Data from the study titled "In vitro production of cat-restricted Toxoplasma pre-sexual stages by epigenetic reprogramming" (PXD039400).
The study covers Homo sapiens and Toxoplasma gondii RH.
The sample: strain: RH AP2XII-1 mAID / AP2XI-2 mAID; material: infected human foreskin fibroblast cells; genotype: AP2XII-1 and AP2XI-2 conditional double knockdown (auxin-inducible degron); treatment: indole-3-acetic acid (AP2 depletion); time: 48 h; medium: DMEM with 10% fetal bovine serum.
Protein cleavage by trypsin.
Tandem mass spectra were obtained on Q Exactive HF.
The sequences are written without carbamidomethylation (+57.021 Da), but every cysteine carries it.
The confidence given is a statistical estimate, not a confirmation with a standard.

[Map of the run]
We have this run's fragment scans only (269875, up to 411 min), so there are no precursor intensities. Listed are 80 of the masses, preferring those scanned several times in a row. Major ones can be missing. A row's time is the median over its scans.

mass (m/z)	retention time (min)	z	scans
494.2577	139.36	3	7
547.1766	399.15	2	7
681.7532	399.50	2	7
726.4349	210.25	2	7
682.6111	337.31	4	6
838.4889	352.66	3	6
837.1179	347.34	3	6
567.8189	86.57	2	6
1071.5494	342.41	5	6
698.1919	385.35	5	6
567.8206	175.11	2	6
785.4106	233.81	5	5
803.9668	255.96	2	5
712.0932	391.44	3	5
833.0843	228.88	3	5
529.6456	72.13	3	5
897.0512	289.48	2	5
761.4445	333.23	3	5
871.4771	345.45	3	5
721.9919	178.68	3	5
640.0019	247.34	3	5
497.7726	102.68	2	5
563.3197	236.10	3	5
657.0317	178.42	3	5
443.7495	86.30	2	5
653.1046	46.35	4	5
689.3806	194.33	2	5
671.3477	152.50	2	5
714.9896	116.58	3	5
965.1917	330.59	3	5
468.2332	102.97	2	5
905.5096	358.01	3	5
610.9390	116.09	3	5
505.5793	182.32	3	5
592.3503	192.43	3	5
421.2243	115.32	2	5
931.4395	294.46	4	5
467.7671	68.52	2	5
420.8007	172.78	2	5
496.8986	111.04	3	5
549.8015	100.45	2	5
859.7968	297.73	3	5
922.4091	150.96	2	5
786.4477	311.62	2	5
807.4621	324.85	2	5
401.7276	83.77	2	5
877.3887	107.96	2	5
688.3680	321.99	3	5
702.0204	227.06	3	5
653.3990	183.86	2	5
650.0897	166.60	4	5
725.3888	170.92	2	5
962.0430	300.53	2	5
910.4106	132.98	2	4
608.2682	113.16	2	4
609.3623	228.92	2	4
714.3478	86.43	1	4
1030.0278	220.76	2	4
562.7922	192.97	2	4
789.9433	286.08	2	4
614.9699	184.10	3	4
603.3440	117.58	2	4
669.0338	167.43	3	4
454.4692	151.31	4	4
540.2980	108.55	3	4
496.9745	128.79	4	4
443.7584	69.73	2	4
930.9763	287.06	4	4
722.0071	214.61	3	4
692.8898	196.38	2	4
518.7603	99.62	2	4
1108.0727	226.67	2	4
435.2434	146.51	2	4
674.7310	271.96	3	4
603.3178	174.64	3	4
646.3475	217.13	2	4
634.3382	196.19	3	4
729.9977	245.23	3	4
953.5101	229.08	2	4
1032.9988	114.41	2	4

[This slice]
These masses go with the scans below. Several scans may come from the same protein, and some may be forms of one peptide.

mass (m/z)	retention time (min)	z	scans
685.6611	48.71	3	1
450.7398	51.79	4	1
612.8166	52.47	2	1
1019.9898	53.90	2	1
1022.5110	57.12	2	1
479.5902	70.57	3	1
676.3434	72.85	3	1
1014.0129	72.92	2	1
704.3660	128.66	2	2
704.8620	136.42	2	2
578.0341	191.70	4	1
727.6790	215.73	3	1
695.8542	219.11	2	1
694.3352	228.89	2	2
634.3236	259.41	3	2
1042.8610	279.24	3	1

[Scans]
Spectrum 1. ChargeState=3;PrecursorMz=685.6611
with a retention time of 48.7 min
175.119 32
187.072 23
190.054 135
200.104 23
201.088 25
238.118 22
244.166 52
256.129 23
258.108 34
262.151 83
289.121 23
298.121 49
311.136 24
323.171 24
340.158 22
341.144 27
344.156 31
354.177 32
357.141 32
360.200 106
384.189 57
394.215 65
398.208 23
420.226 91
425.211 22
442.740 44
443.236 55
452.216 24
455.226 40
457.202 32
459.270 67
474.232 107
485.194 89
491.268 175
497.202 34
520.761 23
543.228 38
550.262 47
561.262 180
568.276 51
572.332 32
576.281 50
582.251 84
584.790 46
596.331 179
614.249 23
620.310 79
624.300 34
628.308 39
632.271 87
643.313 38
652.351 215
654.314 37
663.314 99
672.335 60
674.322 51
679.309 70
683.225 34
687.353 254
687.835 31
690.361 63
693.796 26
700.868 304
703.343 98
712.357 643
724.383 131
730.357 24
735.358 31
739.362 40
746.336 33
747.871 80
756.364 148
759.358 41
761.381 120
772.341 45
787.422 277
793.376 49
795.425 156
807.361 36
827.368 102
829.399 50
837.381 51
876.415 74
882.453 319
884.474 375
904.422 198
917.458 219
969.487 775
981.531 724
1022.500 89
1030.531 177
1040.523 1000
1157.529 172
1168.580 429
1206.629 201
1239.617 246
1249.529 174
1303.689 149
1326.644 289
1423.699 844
Annotation:
m/z 175.119: y1
m/z 190.054: b1
m/z 200.104: AQ internal
m/z 238.118: APS-H2O internal
m/z 256.129: APS internal
m/z 289.121: b2
m/z 344.156: GTNA internal
m/z 354.177: y7-NH3²⁺
m/z 360.200: y4
m/z 384.189: TNAP internal
m/z 398.208: y8²⁺
m/z 455.226: PSAQA internal
m/z 459.270: y5
m/z 520.761: y11²⁺
m/z 543.228: b5-H2O
m/z 568.276: b6-CH4SO
m/z 576.281: y12-NH3²⁺
m/z 584.790: y12²⁺
m/z 596.331: y6
m/z 614.249: b6-H2O
m/z 620.310: y13²⁺
m/z 632.271: b6
m/z 703.343: y15-H2O²⁺
m/z 712.357: y15²⁺
m/z 724.383: y7
m/z 739.362: y16-NH3²⁺
m/z 747.871: y16²⁺
m/z 795.425: y8
m/z 882.453: y9
m/z 969.487: y10
m/z 1022.500: y11-H2O
m/z 1040.523: y11
m/z 1168.580: y12
m/z 1239.617: y13
m/z 1326.644: y14
m/z 1423.699: y15
Leading candidate: [Acetyl]-M[Oxidation]VGTNAPSAQASSAQHVGGAR (secure, 99%)
Protein: Protein transport protein Sec61 subunit beta (BN1205_008900, B9PVN6, Toxoplasma gondii)

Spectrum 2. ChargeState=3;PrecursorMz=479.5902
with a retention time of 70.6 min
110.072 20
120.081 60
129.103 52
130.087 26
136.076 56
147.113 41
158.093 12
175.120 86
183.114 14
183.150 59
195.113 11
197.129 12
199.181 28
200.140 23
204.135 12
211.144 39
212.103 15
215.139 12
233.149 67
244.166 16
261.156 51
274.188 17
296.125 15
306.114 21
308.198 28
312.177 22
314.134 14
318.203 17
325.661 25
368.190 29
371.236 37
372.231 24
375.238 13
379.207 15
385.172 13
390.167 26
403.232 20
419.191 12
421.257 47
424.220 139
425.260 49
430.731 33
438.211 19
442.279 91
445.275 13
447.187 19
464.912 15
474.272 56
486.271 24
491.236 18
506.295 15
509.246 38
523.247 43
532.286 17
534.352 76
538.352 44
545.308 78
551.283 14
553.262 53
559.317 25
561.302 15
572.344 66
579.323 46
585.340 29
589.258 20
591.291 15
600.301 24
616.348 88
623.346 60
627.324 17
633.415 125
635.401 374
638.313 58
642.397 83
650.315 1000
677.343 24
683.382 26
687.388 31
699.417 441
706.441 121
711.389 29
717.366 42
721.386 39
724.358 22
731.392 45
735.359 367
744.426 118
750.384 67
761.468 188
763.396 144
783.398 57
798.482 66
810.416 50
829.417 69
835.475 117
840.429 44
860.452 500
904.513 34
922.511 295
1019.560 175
Annotation:
m/z 110.072: immonium H
m/z 158.093: y1-NH3
m/z 175.120: y1
m/z 403.232: y3
m/z 438.211: b5
m/z 474.272: y4
m/z 491.236: b6-H2O
m/z 509.246: b6
m/z 545.308: y5
m/z 616.348: y6
m/z 687.388: y7
m/z 750.384: b9
Leading candidate: ASHAAALAGAAAALDR (probable, 90%)
Protein: Proteophosphoglycan PPG1 (BN1205_054455, V4YNX0, Toxoplasma gondii)

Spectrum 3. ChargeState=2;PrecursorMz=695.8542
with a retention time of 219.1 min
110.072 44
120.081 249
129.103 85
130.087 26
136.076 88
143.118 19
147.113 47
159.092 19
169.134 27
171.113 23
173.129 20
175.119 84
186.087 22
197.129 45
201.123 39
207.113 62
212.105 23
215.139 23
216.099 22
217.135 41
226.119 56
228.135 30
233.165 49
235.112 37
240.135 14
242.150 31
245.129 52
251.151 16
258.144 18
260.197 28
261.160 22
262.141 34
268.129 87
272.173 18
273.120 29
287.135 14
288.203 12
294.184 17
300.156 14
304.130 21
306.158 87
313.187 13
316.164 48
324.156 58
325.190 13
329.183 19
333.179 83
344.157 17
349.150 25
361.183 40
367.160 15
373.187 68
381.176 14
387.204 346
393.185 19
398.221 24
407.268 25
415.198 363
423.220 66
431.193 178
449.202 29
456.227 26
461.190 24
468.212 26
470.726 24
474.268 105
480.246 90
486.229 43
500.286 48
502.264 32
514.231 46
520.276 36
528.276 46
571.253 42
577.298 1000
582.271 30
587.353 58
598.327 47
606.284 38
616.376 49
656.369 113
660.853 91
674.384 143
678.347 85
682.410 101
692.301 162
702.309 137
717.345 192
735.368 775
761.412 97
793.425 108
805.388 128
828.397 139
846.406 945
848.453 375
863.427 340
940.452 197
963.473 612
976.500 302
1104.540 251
Annotation:
m/z 120.081: immonium F
m/z 129.103: y1-H2O
m/z 130.087: y1-NH3
m/z 147.113: y1
m/z 186.087: QG internal
m/z 217.135: PF-CO internal
m/z 233.165: FI-CO internal
m/z 240.135: a3
m/z 242.150: IQ internal
m/z 245.129: PF internal
m/z 261.160: FI internal
m/z 262.141: y2
m/z 268.129: b3
m/z 287.135: QGT internal
m/z 316.164: PFA internal
m/z 333.179: y3
m/z 387.204: a4
m/z 415.198: b4
m/z 431.193: PFAD internal
m/z 480.246: y4
m/z 577.298: y5
m/z 678.347: y6
m/z 735.368: y7
m/z 846.406: y8-NH3
m/z 863.427: y8
Leading candidate: LN[Ammonia-loss]GFIQGTPFADK (uncertain, 60%); or none of these (uncertain, 40%)
Protein: Superoxide dismutase [Fe] (BN1205_101430, A0A0F7VAX6, Toxoplasma gondii), if the peptide is right

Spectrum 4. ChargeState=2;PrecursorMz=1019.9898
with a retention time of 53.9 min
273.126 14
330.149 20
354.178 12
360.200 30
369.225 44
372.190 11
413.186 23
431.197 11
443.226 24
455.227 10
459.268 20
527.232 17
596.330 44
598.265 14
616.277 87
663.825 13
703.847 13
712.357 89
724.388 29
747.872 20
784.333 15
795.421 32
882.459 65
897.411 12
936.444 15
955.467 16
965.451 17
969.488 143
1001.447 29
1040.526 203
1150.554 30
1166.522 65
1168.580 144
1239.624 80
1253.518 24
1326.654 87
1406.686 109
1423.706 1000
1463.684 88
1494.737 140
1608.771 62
Relative to scan 1, this peptide measures about 16.00 Da lighter. Shared peaks include that scan's y10, y11, y12, y13, y14, y15, y15²⁺ and y16²⁺. Shifted by that mass: that scan's b2 to 273.126, b6 to 616.277.
Annotation:
m/z 273.126: b2
m/z 330.149: b3
m/z 360.200: y4
m/z 372.190: VGTN internal
m/z 413.186: b4-H2O
m/z 431.197: b4
m/z 455.227: PSAQA internal
m/z 459.268: y5
m/z 527.232: b5-H2O
m/z 596.330: y6
m/z 598.265: b6-H2O
m/z 616.277: b6
m/z 663.825: y14²⁺
m/z 703.847: y15-NH3²⁺
m/z 712.357: y15²⁺
m/z 724.388: y7
m/z 747.872: y16²⁺
m/z 795.421: y8
m/z 882.459: y9
m/z 897.411: b19²⁺
m/z 969.488: y10
m/z 1040.526: y11
m/z 1168.580: y12
m/z 1239.624: y13
m/z 1326.654: y14
m/z 1406.686: y15-NH3
m/z 1423.706: y15
m/z 1494.737: y16
m/z 1608.771: y17
Leading candidate: [Acetyl]-MVGTNAPSAQASSAQHVGGAR (secure, 99%)
Protein: Protein transport protein Sec61 subunit beta (BN1205_008900, B9PVN6, Toxoplasma gondii)

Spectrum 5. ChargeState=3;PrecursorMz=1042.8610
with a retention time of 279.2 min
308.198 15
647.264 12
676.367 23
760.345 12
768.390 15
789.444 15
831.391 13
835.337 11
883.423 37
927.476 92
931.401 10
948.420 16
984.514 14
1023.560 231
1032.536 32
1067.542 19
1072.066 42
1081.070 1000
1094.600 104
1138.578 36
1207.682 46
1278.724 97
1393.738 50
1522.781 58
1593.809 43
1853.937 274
Annotation:
m/z 308.198: LPP internal
m/z 647.264: PYAEDA internal
m/z 676.367: y6
m/z 789.444: y7
m/z 835.337: b8-H2O
m/z 927.476: y17²⁺
m/z 948.420: b9-H2O
m/z 1023.560: y9
m/z 1032.536: y19²⁺
m/z 1072.066: y20-H2O²⁺
m/z 1081.070: y20²⁺
m/z 1094.600: y10
m/z 1207.682: y11
m/z 1278.724: y12
m/z 1393.738: y13
m/z 1522.781: y14
m/z 1593.809: y15
m/z 1853.937: y17
Leading candidate: STNACAFTLPPLPYAEDALAPHISAETLR (probable, 90%)
Protein: Superoxide dismutase [Fe] (BN1205_101430, A0A0F7VAX6, Toxoplasma gondii)

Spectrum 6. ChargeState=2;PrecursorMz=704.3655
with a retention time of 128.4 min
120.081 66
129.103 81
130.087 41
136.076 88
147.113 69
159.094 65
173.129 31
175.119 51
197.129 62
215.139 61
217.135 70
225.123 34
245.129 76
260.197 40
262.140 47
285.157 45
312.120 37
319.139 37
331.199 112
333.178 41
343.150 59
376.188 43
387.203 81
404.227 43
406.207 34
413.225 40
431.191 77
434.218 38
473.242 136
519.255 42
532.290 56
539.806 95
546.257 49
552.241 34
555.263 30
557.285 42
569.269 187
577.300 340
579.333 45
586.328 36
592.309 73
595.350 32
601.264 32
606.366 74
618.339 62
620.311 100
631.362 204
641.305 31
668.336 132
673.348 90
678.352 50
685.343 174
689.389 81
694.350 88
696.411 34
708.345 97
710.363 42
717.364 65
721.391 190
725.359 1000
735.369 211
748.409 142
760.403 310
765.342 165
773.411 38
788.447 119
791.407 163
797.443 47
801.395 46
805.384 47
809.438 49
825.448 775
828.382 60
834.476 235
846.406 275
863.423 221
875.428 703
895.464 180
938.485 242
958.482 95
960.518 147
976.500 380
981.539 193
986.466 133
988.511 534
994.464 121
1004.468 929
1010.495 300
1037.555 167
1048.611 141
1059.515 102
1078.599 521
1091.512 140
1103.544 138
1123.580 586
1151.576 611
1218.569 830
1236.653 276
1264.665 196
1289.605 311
Annotation:
m/z 120.081: immonium F
m/z 129.103: y1-H2O
m/z 130.087: y1-NH3
m/z 147.113: y1
m/z 262.140: y2
m/z 285.157: b3
m/z 333.178: y3
m/z 577.300: y5
m/z 678.352: y6
m/z 717.364: y7-H2O
m/z 735.369: y7
m/z 846.406: y8-NH3
m/z 863.423: y8
m/z 1123.580: y10
Leading candidate: LNGFIQGTPFADK (probable, 90%)
Protein: Superoxide dismutase [Fe] (BN1205_101430, A0A0F7VAX6, Toxoplasma gondii)
Looks chimeric with: RVEFVEDEVDAVGVYSGSR (3+, m/z 705.01): y1 175.119, y4 406.207, b4 532.290, y5 569.269, b5 631.362, y6 668.336, y7 725.359, b6 760.403, b7 875.428, y9 895.464, b8 1004.468, y10 1010.495, b9 1103.544, b10 1218.569, b11 1289.605

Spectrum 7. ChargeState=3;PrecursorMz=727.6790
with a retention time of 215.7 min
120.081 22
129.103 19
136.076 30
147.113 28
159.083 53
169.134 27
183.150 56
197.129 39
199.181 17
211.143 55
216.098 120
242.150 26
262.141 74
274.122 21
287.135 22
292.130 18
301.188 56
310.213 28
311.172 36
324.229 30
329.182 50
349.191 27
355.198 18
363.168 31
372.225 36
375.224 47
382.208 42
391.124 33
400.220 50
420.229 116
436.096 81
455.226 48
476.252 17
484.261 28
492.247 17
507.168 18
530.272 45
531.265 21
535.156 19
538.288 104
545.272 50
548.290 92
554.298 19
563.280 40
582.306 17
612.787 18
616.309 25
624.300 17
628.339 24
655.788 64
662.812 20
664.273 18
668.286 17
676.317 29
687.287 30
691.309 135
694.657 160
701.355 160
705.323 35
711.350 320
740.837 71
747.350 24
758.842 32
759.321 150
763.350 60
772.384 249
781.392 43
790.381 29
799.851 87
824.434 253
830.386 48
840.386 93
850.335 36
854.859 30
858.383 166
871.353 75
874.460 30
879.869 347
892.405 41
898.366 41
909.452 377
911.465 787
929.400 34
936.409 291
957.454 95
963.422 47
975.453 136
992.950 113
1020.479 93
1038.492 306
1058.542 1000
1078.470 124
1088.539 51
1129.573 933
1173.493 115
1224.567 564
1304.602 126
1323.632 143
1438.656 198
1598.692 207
Annotation:
m/z 129.103: y1-H2O
m/z 136.076: immonium Y
m/z 147.113: y1
m/z 169.134: a2
m/z 197.129: b2
m/z 262.141: y2
m/z 310.213: b3
m/z 324.229: PLL internal
m/z 375.224: y3
m/z 436.096: CCD internal
m/z 455.226: y7²⁺
m/z 484.261: PLLC internal
m/z 538.288: y4
m/z 612.787: y9²⁺
m/z 694.657: y16³⁺
m/z 701.355: y5
m/z 705.323: b11²⁺
m/z 740.837: b12²⁺
m/z 759.321: PLLCCD internal
m/z 772.384: y6
m/z 799.851: y12²⁺
m/z 830.386: a7
m/z 840.386: b7-H2O
m/z 858.383: b7
m/z 871.353: y13-NH3²⁺
m/z 879.869: y13²⁺
m/z 909.452: y7
m/z 936.409: y14²⁺
m/z 957.454: b8
m/z 992.950: y15²⁺
m/z 1020.479: y8-H2O
m/z 1038.492: y8
m/z 1224.567: y9
m/z 1323.632: y10
m/z 1438.656: y11
m/z 1598.692: y12
Leading candidate: VPLLCCDVWEHAYYLDK (secure, 99%)
Protein: Superoxide dismutase [Fe] (BN1205_101430, A0A0F7VAX6, Toxoplasma gondii)

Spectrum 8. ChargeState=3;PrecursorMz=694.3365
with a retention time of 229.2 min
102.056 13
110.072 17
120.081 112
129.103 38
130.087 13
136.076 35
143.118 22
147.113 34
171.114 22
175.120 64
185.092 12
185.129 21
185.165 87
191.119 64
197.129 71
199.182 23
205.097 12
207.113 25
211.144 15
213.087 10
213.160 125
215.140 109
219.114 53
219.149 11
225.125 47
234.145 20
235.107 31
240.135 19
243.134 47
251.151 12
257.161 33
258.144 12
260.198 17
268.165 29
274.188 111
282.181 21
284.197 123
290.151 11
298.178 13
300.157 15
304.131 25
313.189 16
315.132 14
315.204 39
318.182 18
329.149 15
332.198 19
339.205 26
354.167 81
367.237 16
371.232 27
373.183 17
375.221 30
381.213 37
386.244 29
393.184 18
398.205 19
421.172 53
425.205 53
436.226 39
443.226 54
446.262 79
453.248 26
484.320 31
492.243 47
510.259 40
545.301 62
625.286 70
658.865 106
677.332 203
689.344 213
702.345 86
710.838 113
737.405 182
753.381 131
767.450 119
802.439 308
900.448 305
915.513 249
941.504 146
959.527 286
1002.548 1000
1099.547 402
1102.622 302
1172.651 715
Annotation:
m/z 102.056: a1
m/z 120.081: immonium F
m/z 129.103: y1-H2O
m/z 130.087: y1-NH3
m/z 147.113: y1
m/z 215.140: a2
m/z 225.125: b2-H2O
m/z 234.145: y2
m/z 243.134: b2
m/z 290.151: AAF internal
m/z 354.167: b3-H2O
m/z 381.213: y3
m/z 425.205: b4-H2O
m/z 492.243: y4-H2O
m/z 510.259: y4
m/z 625.286: y5
m/z 710.838: y12²⁺
m/z 753.381: y6
m/z 900.448: y7
m/z 1099.547: y9
Leading candidate: EIEAAFSSFAQFKDEFSK (secure, 99%)
Protein: Superoxide dismutase [Fe] (BN1205_101430, A0A0F7VAX6, Toxoplasma gondii)
Looks chimeric with: VLAVSLINEALDK (2+, m/z 692.91): b2 213.160, b3 284.197, y4 446.262, y6 689.344, y8 915.513, y9 1002.548, y11 1172.651

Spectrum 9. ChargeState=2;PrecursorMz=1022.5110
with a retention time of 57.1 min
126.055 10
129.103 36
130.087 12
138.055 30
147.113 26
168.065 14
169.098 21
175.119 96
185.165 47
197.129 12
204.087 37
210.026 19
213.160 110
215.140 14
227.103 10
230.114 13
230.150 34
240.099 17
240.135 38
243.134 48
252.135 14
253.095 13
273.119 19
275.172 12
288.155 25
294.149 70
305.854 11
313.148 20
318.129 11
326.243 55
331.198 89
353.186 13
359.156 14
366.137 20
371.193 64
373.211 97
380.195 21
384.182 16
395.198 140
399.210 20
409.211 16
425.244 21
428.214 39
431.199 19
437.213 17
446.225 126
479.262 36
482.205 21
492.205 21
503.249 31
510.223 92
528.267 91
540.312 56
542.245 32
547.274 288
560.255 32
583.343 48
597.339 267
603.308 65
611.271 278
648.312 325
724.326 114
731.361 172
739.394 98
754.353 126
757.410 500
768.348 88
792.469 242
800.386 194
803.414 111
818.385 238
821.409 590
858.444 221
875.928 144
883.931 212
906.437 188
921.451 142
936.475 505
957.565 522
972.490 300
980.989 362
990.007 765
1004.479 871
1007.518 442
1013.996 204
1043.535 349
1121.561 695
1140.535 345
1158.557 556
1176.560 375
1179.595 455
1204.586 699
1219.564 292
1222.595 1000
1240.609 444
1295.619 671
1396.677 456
Annotation:
m/z 129.103: y1-H2O
m/z 130.087: y1-NH3
m/z 147.113: y1
m/z 185.165: a2
m/z 213.160: b2
m/z 230.150: y2-CH4SO
m/z 294.149: y2
m/z 318.129: TDT internal
m/z 326.243: b3
m/z 331.198: y3-CH4SO
m/z 359.156: EQT internal
m/z 371.193: LEQ internal
m/z 395.198: y3
m/z 446.225: y4-CH4SO
m/z 510.223: y4
m/z 528.267: PITDT internal
m/z 547.274: y5-CH4SO
m/z 583.343: b5
m/z 611.271: y5
m/z 757.410: y7-CH4SO
m/z 821.409: y7
m/z 936.475: b8
m/z 990.007: parent-CH4SO²⁺
m/z 1007.518: b9
m/z 1043.535: y10-CH4SO
m/z 1121.561: b10
m/z 1204.586: b11-H2O
m/z 1222.595: b11
m/z 1295.619: y12-CH4SO
m/z 1396.677: y13-CH4SO
Leading candidate: IVLEQTHDANTPITDTM[Oxidation]K via the M+1 peak (secure, 99%)
Protein: Superoxide dismutase [Fe] (BN1205_101430, A0A0F7VAX6, Toxoplasma gondii)

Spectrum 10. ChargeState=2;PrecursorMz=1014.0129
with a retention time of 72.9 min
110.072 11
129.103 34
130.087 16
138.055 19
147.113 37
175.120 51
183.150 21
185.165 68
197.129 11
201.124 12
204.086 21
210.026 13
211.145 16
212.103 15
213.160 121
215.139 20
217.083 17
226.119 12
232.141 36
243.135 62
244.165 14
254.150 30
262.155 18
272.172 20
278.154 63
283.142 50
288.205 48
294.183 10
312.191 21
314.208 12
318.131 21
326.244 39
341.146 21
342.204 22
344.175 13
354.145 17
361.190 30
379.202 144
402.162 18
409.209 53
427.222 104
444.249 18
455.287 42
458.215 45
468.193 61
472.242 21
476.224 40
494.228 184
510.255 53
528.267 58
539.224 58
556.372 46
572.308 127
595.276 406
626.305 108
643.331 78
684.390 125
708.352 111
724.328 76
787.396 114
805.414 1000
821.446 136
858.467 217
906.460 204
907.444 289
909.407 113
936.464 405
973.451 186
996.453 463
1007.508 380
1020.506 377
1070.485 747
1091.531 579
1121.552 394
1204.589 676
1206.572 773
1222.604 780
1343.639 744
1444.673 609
Annotation:
m/z 110.072: immonium H
m/z 129.103: y1-H2O
m/z 130.087: y1-NH3
m/z 147.113: y1
m/z 183.150: PI-CO internal
m/z 185.165: a2
m/z 197.129: IT-H2O internal
m/z 211.145: PI internal
m/z 213.160: b2
m/z 215.139: IT internal
m/z 217.083: TD internal
m/z 243.135: LE internal
m/z 278.154: y2
m/z 294.183: TPI-H2O internal
m/z 312.191: TPI internal
m/z 318.131: TDT internal
m/z 326.244: b3
m/z 342.204: VLE internal
m/z 361.190: y3-H2O
m/z 379.202: y3
m/z 402.162: DANT internal
m/z 427.222: PITD internal
m/z 455.287: b4
m/z 472.242: LEQT internal
m/z 476.224: y4-H2O
m/z 494.228: y4
m/z 528.267: PITDT internal
m/z 595.276: y5
m/z 684.390: b6
m/z 708.352: y6
m/z 787.396: y7-H2O
m/z 805.414: y7
m/z 821.446: b7
m/z 906.460: y8
m/z 936.464: b8
m/z 1007.508: b9
m/z 1020.506: y9
m/z 1091.531: y10
m/z 1121.552: b10
m/z 1204.589: b11-H2O
m/z 1206.572: y11
m/z 1222.604: b11
m/z 1343.639: y12
m/z 1444.673: y13
Leading candidate: IVLEQTHDANTPITDTMK (secure, 99%)
Protein: Superoxide dismutase [Fe] (BN1205_101430, A0A0F7VAX6, Toxoplasma gondii)

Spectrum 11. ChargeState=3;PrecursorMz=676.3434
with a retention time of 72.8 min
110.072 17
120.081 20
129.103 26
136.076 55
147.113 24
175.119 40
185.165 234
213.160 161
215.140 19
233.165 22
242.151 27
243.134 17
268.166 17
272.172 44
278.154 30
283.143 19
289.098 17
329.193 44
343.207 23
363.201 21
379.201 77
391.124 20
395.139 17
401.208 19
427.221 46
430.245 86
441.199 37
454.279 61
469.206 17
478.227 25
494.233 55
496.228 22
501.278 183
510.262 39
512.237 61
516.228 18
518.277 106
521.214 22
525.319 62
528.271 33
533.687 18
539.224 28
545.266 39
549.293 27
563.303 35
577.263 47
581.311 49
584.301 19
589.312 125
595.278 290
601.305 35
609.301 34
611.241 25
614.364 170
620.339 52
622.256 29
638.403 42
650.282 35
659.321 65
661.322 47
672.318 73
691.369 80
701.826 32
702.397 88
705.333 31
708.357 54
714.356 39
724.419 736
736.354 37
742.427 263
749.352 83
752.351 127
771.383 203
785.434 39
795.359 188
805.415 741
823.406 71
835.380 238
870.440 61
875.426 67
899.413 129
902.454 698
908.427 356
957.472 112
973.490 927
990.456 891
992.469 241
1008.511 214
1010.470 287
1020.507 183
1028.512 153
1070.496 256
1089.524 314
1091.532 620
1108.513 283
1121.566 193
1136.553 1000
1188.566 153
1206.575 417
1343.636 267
Same neutral mass as scan 10, at another charge and at about the same time. Recurring here: that scan's y4, y5, y6, y7, y9, y10, y11 and y12.
Annotation:
m/z 110.072: immonium H
m/z 129.103: y1-H2O
m/z 147.113: y1
m/z 185.165: a2
m/z 213.160: b2
m/z 278.154: y2
m/z 379.201: y3
m/z 427.221: PITD internal
m/z 494.233: y4
m/z 528.271: PITDT internal
m/z 577.263: y5-H2O
m/z 595.278: y5
m/z 672.318: y12²⁺
m/z 708.357: y6
m/z 805.415: y7
m/z 899.413: y16-NH3²⁺
m/z 957.472: y17²⁺
m/z 1020.507: y9
m/z 1091.532: y10
m/z 1121.566: b10
m/z 1188.566: y11-H2O
m/z 1206.575: y11
m/z 1343.636: y12
Leading candidate: IVLEQTHDANTPITDTMK (secure, 99%)
Protein: Superoxide dismutase [Fe] (BN1205_101430, A0A0F7VAX6, Toxoplasma gondii)
Looks chimeric with: VLYACQLASAPR (2+, m/z 674.86): y1 175.119, y2 272.172, y3 343.207, y4 430.245, y5 501.278, y6 614.364, y7 742.427, y8 902.454, y9 973.490, y10 1136.553

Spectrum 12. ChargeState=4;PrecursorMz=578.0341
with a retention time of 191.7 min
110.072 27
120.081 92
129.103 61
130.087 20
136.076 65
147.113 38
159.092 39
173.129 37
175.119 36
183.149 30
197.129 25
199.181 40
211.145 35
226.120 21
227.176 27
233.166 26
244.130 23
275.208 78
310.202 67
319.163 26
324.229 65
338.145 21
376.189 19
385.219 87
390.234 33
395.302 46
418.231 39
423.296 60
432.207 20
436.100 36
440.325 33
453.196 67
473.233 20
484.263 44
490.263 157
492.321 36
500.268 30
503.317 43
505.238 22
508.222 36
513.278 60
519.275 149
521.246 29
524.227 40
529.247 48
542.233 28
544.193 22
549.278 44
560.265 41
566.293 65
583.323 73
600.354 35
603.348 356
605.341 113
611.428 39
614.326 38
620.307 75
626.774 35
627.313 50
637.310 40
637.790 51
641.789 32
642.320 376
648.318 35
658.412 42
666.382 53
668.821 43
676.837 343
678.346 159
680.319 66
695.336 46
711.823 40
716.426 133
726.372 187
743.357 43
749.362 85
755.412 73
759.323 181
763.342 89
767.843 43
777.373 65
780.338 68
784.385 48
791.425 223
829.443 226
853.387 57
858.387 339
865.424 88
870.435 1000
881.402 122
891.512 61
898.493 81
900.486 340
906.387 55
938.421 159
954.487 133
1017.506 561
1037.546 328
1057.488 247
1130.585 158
Relative to scan 7, the neutral mass is about 128.09 Da heavier. The peaks in common include that scan's b2, b7 and y1. Moved by the same mass: that scan's y2 to 390.234 (y3 here), y3 to 503.317 (y4 here), y4 to 666.382 (y5 here), y5 to 829.443 (y6 here), y6 to 900.486 (y7 here).
Annotation:
m/z 110.072: immonium H
m/z 129.103: y1-H2O
m/z 130.087: y1-NH3
m/z 136.076: immonium Y
m/z 147.113: y1
m/z 159.092: immonium W
m/z 197.129: b2
m/z 275.208: y2
m/z 324.229: PLL internal
m/z 338.145: EHA internal
m/z 390.234: y3
m/z 395.302: a4
m/z 423.296: b4
m/z 484.263: PLLC internal
m/z 503.317: y4
m/z 519.275: y8²⁺
m/z 524.227: WEHA internal
m/z 583.323: b5
m/z 666.382: y5
m/z 676.837: y10²⁺
m/z 726.372: y11²⁺
m/z 743.357: b6
m/z 759.323: PLLCCD internal
m/z 829.443: y6
m/z 858.387: b7
m/z 900.486: y7
m/z 1037.546: y8
Leading candidate: VPLLCCDVWEHAYYLDKK (secure, 99%)
Protein: Superoxide dismutase [Fe] (BN1205_101430, A0A0F7VAX6, Toxoplasma gondii)

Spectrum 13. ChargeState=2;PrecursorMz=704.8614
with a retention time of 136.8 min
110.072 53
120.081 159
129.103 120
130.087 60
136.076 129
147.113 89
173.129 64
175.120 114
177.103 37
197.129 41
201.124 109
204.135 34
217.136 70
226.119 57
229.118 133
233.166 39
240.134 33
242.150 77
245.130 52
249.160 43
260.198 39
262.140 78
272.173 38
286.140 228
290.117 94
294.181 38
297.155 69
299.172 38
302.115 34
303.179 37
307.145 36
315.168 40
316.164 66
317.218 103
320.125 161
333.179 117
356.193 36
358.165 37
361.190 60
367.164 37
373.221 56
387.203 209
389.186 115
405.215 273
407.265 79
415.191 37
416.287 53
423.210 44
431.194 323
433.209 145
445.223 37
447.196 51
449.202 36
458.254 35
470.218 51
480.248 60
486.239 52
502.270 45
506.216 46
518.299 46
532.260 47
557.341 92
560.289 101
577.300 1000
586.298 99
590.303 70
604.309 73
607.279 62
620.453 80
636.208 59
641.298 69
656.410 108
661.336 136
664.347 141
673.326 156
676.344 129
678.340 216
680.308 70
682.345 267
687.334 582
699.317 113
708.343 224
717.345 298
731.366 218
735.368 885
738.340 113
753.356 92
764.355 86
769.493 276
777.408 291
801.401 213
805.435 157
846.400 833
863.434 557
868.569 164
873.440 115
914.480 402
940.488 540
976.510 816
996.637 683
Compared with scan 6, this peptide measures about 0.99 Da heavier. Shared peaks include that scan's y1, y2, y3, y5, y6, y7 and y8.
Annotation:
m/z 120.081: immonium F
m/z 129.103: y1-H2O
m/z 130.087: y1-NH3
m/z 147.113: y1
m/z 201.124: a2
m/z 229.118: b2
m/z 262.140: y2
m/z 286.140: b3
m/z 299.172: IQG internal
m/z 315.168: y3-H2O
m/z 316.164: PFA internal
m/z 320.125: N[Deamidated]GF internal
m/z 333.179: y3
m/z 405.215: a4
m/z 423.210: y8-H2O²⁺
m/z 431.194: PFAD internal
m/z 433.209: b4
m/z 480.248: y4
m/z 577.300: y5
m/z 678.340: y6
m/z 731.366: b7
m/z 735.368: y7
m/z 846.400: y8-NH3
m/z 863.434: y8
m/z 976.510: y9
Leading candidate: LN[Deamidated]GFIQGTPFADK (secure, 99%)
Protein: Superoxide dismutase [Fe] (BN1205_101430, A0A0F7VAX6, Toxoplasma gondii)

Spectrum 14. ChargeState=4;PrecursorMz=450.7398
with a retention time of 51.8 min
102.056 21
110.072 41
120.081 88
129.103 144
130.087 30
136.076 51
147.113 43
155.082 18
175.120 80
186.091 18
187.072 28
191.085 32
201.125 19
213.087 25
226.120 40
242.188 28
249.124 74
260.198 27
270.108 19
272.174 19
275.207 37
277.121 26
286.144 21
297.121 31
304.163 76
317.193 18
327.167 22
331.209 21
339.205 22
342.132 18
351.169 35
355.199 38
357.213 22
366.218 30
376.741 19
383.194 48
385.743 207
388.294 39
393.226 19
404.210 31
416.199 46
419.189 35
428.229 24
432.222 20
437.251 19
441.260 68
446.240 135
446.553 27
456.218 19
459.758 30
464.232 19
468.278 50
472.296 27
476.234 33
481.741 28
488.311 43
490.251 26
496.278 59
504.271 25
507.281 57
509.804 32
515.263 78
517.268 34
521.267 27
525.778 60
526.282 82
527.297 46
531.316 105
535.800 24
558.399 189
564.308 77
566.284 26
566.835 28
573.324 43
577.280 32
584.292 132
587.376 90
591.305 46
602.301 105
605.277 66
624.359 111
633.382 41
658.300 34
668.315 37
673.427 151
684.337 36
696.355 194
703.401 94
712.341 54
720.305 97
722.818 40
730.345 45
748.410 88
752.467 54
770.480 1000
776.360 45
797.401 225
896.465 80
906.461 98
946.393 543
Annotation:
m/z 102.056: immonium E
m/z 129.103: y1-H2O
m/z 130.087: y1-NH3
m/z 147.113: y1
m/z 191.085: a2
m/z 270.108: PDG internal
m/z 275.207: y2
m/z 327.167: PASA internal
m/z 342.132: EPD internal
m/z 376.741: y7-H2O²⁺
m/z 383.194: PDGL internal
m/z 385.743: y7²⁺
m/z 388.294: y3
m/z 441.260: y8-H2O²⁺
m/z 446.240: parent-H2O⁴⁺
m/z 496.278: PDGLL internal
m/z 507.281: y10²⁺
m/z 515.263: b5
m/z 535.800: y11²⁺
m/z 558.399: y5
m/z 564.308: y12²⁺
m/z 584.292: b6-H2O
m/z 602.301: b6
m/z 673.427: y6
m/z 712.341: b8-H2O
m/z 752.467: y7-H2O
m/z 770.480: y7
Leading candidate: SMKPASAGGGGEPDGLLKK (secure, 99%)
Protein: Superoxide dismutase [Fe] (BN1205_101430, A0A0F7VAX6, Toxoplasma gondii)

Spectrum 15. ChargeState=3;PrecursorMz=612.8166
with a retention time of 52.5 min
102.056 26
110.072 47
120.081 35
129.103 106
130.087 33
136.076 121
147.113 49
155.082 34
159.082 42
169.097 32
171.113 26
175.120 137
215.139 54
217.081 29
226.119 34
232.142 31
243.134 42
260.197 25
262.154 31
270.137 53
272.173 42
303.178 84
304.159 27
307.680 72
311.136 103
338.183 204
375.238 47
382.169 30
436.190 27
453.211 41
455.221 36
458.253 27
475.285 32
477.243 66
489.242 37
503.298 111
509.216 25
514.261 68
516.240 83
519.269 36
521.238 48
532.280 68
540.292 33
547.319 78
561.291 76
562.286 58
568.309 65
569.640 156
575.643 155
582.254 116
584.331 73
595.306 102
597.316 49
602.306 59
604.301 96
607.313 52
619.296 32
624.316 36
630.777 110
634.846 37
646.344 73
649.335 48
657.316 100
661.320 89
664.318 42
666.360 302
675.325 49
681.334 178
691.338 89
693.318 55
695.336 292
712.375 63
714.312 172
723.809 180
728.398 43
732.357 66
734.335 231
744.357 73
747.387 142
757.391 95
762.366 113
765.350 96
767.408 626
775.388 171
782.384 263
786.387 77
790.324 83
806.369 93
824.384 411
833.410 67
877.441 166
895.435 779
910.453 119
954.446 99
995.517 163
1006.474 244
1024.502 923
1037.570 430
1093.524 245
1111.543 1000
Annotation: no ion series assigned
Leading candidate: none found
Seems to contain ions of: ISEQTYQLSR (2+, m/z 612.82): y1 175.120, y3 375.238, y5 666.360, y6 767.408, y8 1024.502, y9 1111.543

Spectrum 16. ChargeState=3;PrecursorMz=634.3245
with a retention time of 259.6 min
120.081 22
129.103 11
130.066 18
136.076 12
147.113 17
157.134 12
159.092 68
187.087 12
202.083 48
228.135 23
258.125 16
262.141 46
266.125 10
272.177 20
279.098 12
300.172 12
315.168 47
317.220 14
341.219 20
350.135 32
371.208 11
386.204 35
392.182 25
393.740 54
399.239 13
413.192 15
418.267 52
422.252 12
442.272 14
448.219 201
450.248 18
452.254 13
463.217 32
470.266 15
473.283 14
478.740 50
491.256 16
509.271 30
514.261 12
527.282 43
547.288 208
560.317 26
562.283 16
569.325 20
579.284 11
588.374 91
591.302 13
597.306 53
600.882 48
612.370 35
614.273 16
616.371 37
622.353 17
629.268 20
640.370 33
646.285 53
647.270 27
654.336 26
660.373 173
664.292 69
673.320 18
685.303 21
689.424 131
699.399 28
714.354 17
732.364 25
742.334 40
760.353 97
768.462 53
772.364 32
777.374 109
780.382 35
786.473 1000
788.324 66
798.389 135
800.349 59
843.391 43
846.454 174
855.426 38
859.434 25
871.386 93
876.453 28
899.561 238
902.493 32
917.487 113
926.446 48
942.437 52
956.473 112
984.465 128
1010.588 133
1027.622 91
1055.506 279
Annotation:
m/z 120.081: immonium F
m/z 129.103: y1-H2O
m/z 147.113: y1
m/z 157.134: a2
m/z 159.092: immonium W
m/z 202.083: GSG internal
m/z 262.141: y2
m/z 266.125: AGH internal
m/z 371.208: AWI internal
m/z 399.239: WIV internal
m/z 413.192: AGHF internal
m/z 422.252: a5
m/z 448.219: y3
m/z 450.248: b5
m/z 547.288: y4
m/z 654.336: b7
m/z 660.373: y5
m/z 780.382: b9-H2O
m/z 798.389: b9
m/z 846.454: y6
m/z 917.487: y7
m/z 956.473: a10
m/z 984.465: b10
m/z 1055.506: b11
Leading candidate: LAAGHFGSGWAWIVWDK (secure, 99%)
Protein: Superoxide dismutase [Fe] (BN1205_101430, A0A0F7VAX6, Toxoplasma gondii)

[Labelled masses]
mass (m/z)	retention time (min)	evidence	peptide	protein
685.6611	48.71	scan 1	[Acetyl]-M[Oxidation]VGTNAPSAQASSAQHVGGAR	Protein transport protein Sec61 subunit beta (B9PVN6)
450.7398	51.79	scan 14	SMKPASAGGGGEPDGLLKK	Superoxide dismutase [Fe] (A0A0F7VAX6)
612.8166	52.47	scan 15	unassigned	-
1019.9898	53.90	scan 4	[Acetyl]-MVGTNAPSAQASSAQHVGGAR	Protein transport protein Sec61 subunit beta (B9PVN6)
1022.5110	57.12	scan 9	IVLEQTHDANTPITDTM[Oxidation]K via the M+1 peak	Superoxide dismutase [Fe] (A0A0F7VAX6)
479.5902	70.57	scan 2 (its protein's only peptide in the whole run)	ASHAAALAGAAAALDR	Proteophosphoglycan PPG1 (V4YNX0) (rests on one peptide)
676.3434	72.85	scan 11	IVLEQTHDANTPITDTMK	Superoxide dismutase [Fe] (A0A0F7VAX6)
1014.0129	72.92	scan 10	IVLEQTHDANTPITDTMK	Superoxide dismutase [Fe] (A0A0F7VAX6)
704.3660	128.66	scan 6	LNGFIQGTPFADK	Superoxide dismutase [Fe] (A0A0F7VAX6)
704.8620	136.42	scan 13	LN[Deamidated]GFIQGTPFADK	Superoxide dismutase [Fe] (A0A0F7VAX6)
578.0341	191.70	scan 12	VPLLCCDVWEHAYYLDKK	Superoxide dismutase [Fe] (A0A0F7VAX6)
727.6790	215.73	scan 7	VPLLCCDVWEHAYYLDK	Superoxide dismutase [Fe] (A0A0F7VAX6)
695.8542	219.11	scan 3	LN[Ammonia-loss]GFIQGTPFADK (uncertain)	Superoxide dismutase [Fe] (A0A0F7VAX6), if the peptide is right
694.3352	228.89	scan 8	EIEAAFSSFAQFKDEFSK	Superoxide dismutase [Fe] (A0A0F7VAX6)
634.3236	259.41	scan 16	LAAGHFGSGWAWIVWDK	Superoxide dismutase [Fe] (A0A0F7VAX6)
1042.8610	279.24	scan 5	STNACAFTLPPLPYAEDALAPHISAETLR	Superoxide dismutase [Fe] (A0A0F7VAX6)

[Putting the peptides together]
- Scans 5, 6, 7, 8, 9, 10, 11, 12, 13, 14 and 16: 8 peptides of Superoxide dismutase [Fe] (BN1205_101430, A0A0F7VAX6, Toxoplasma gondii). These scans cover residues 81-109, 123-135, 164-217 and 222-257 of its 287 residues. Scan 3 may belong here too.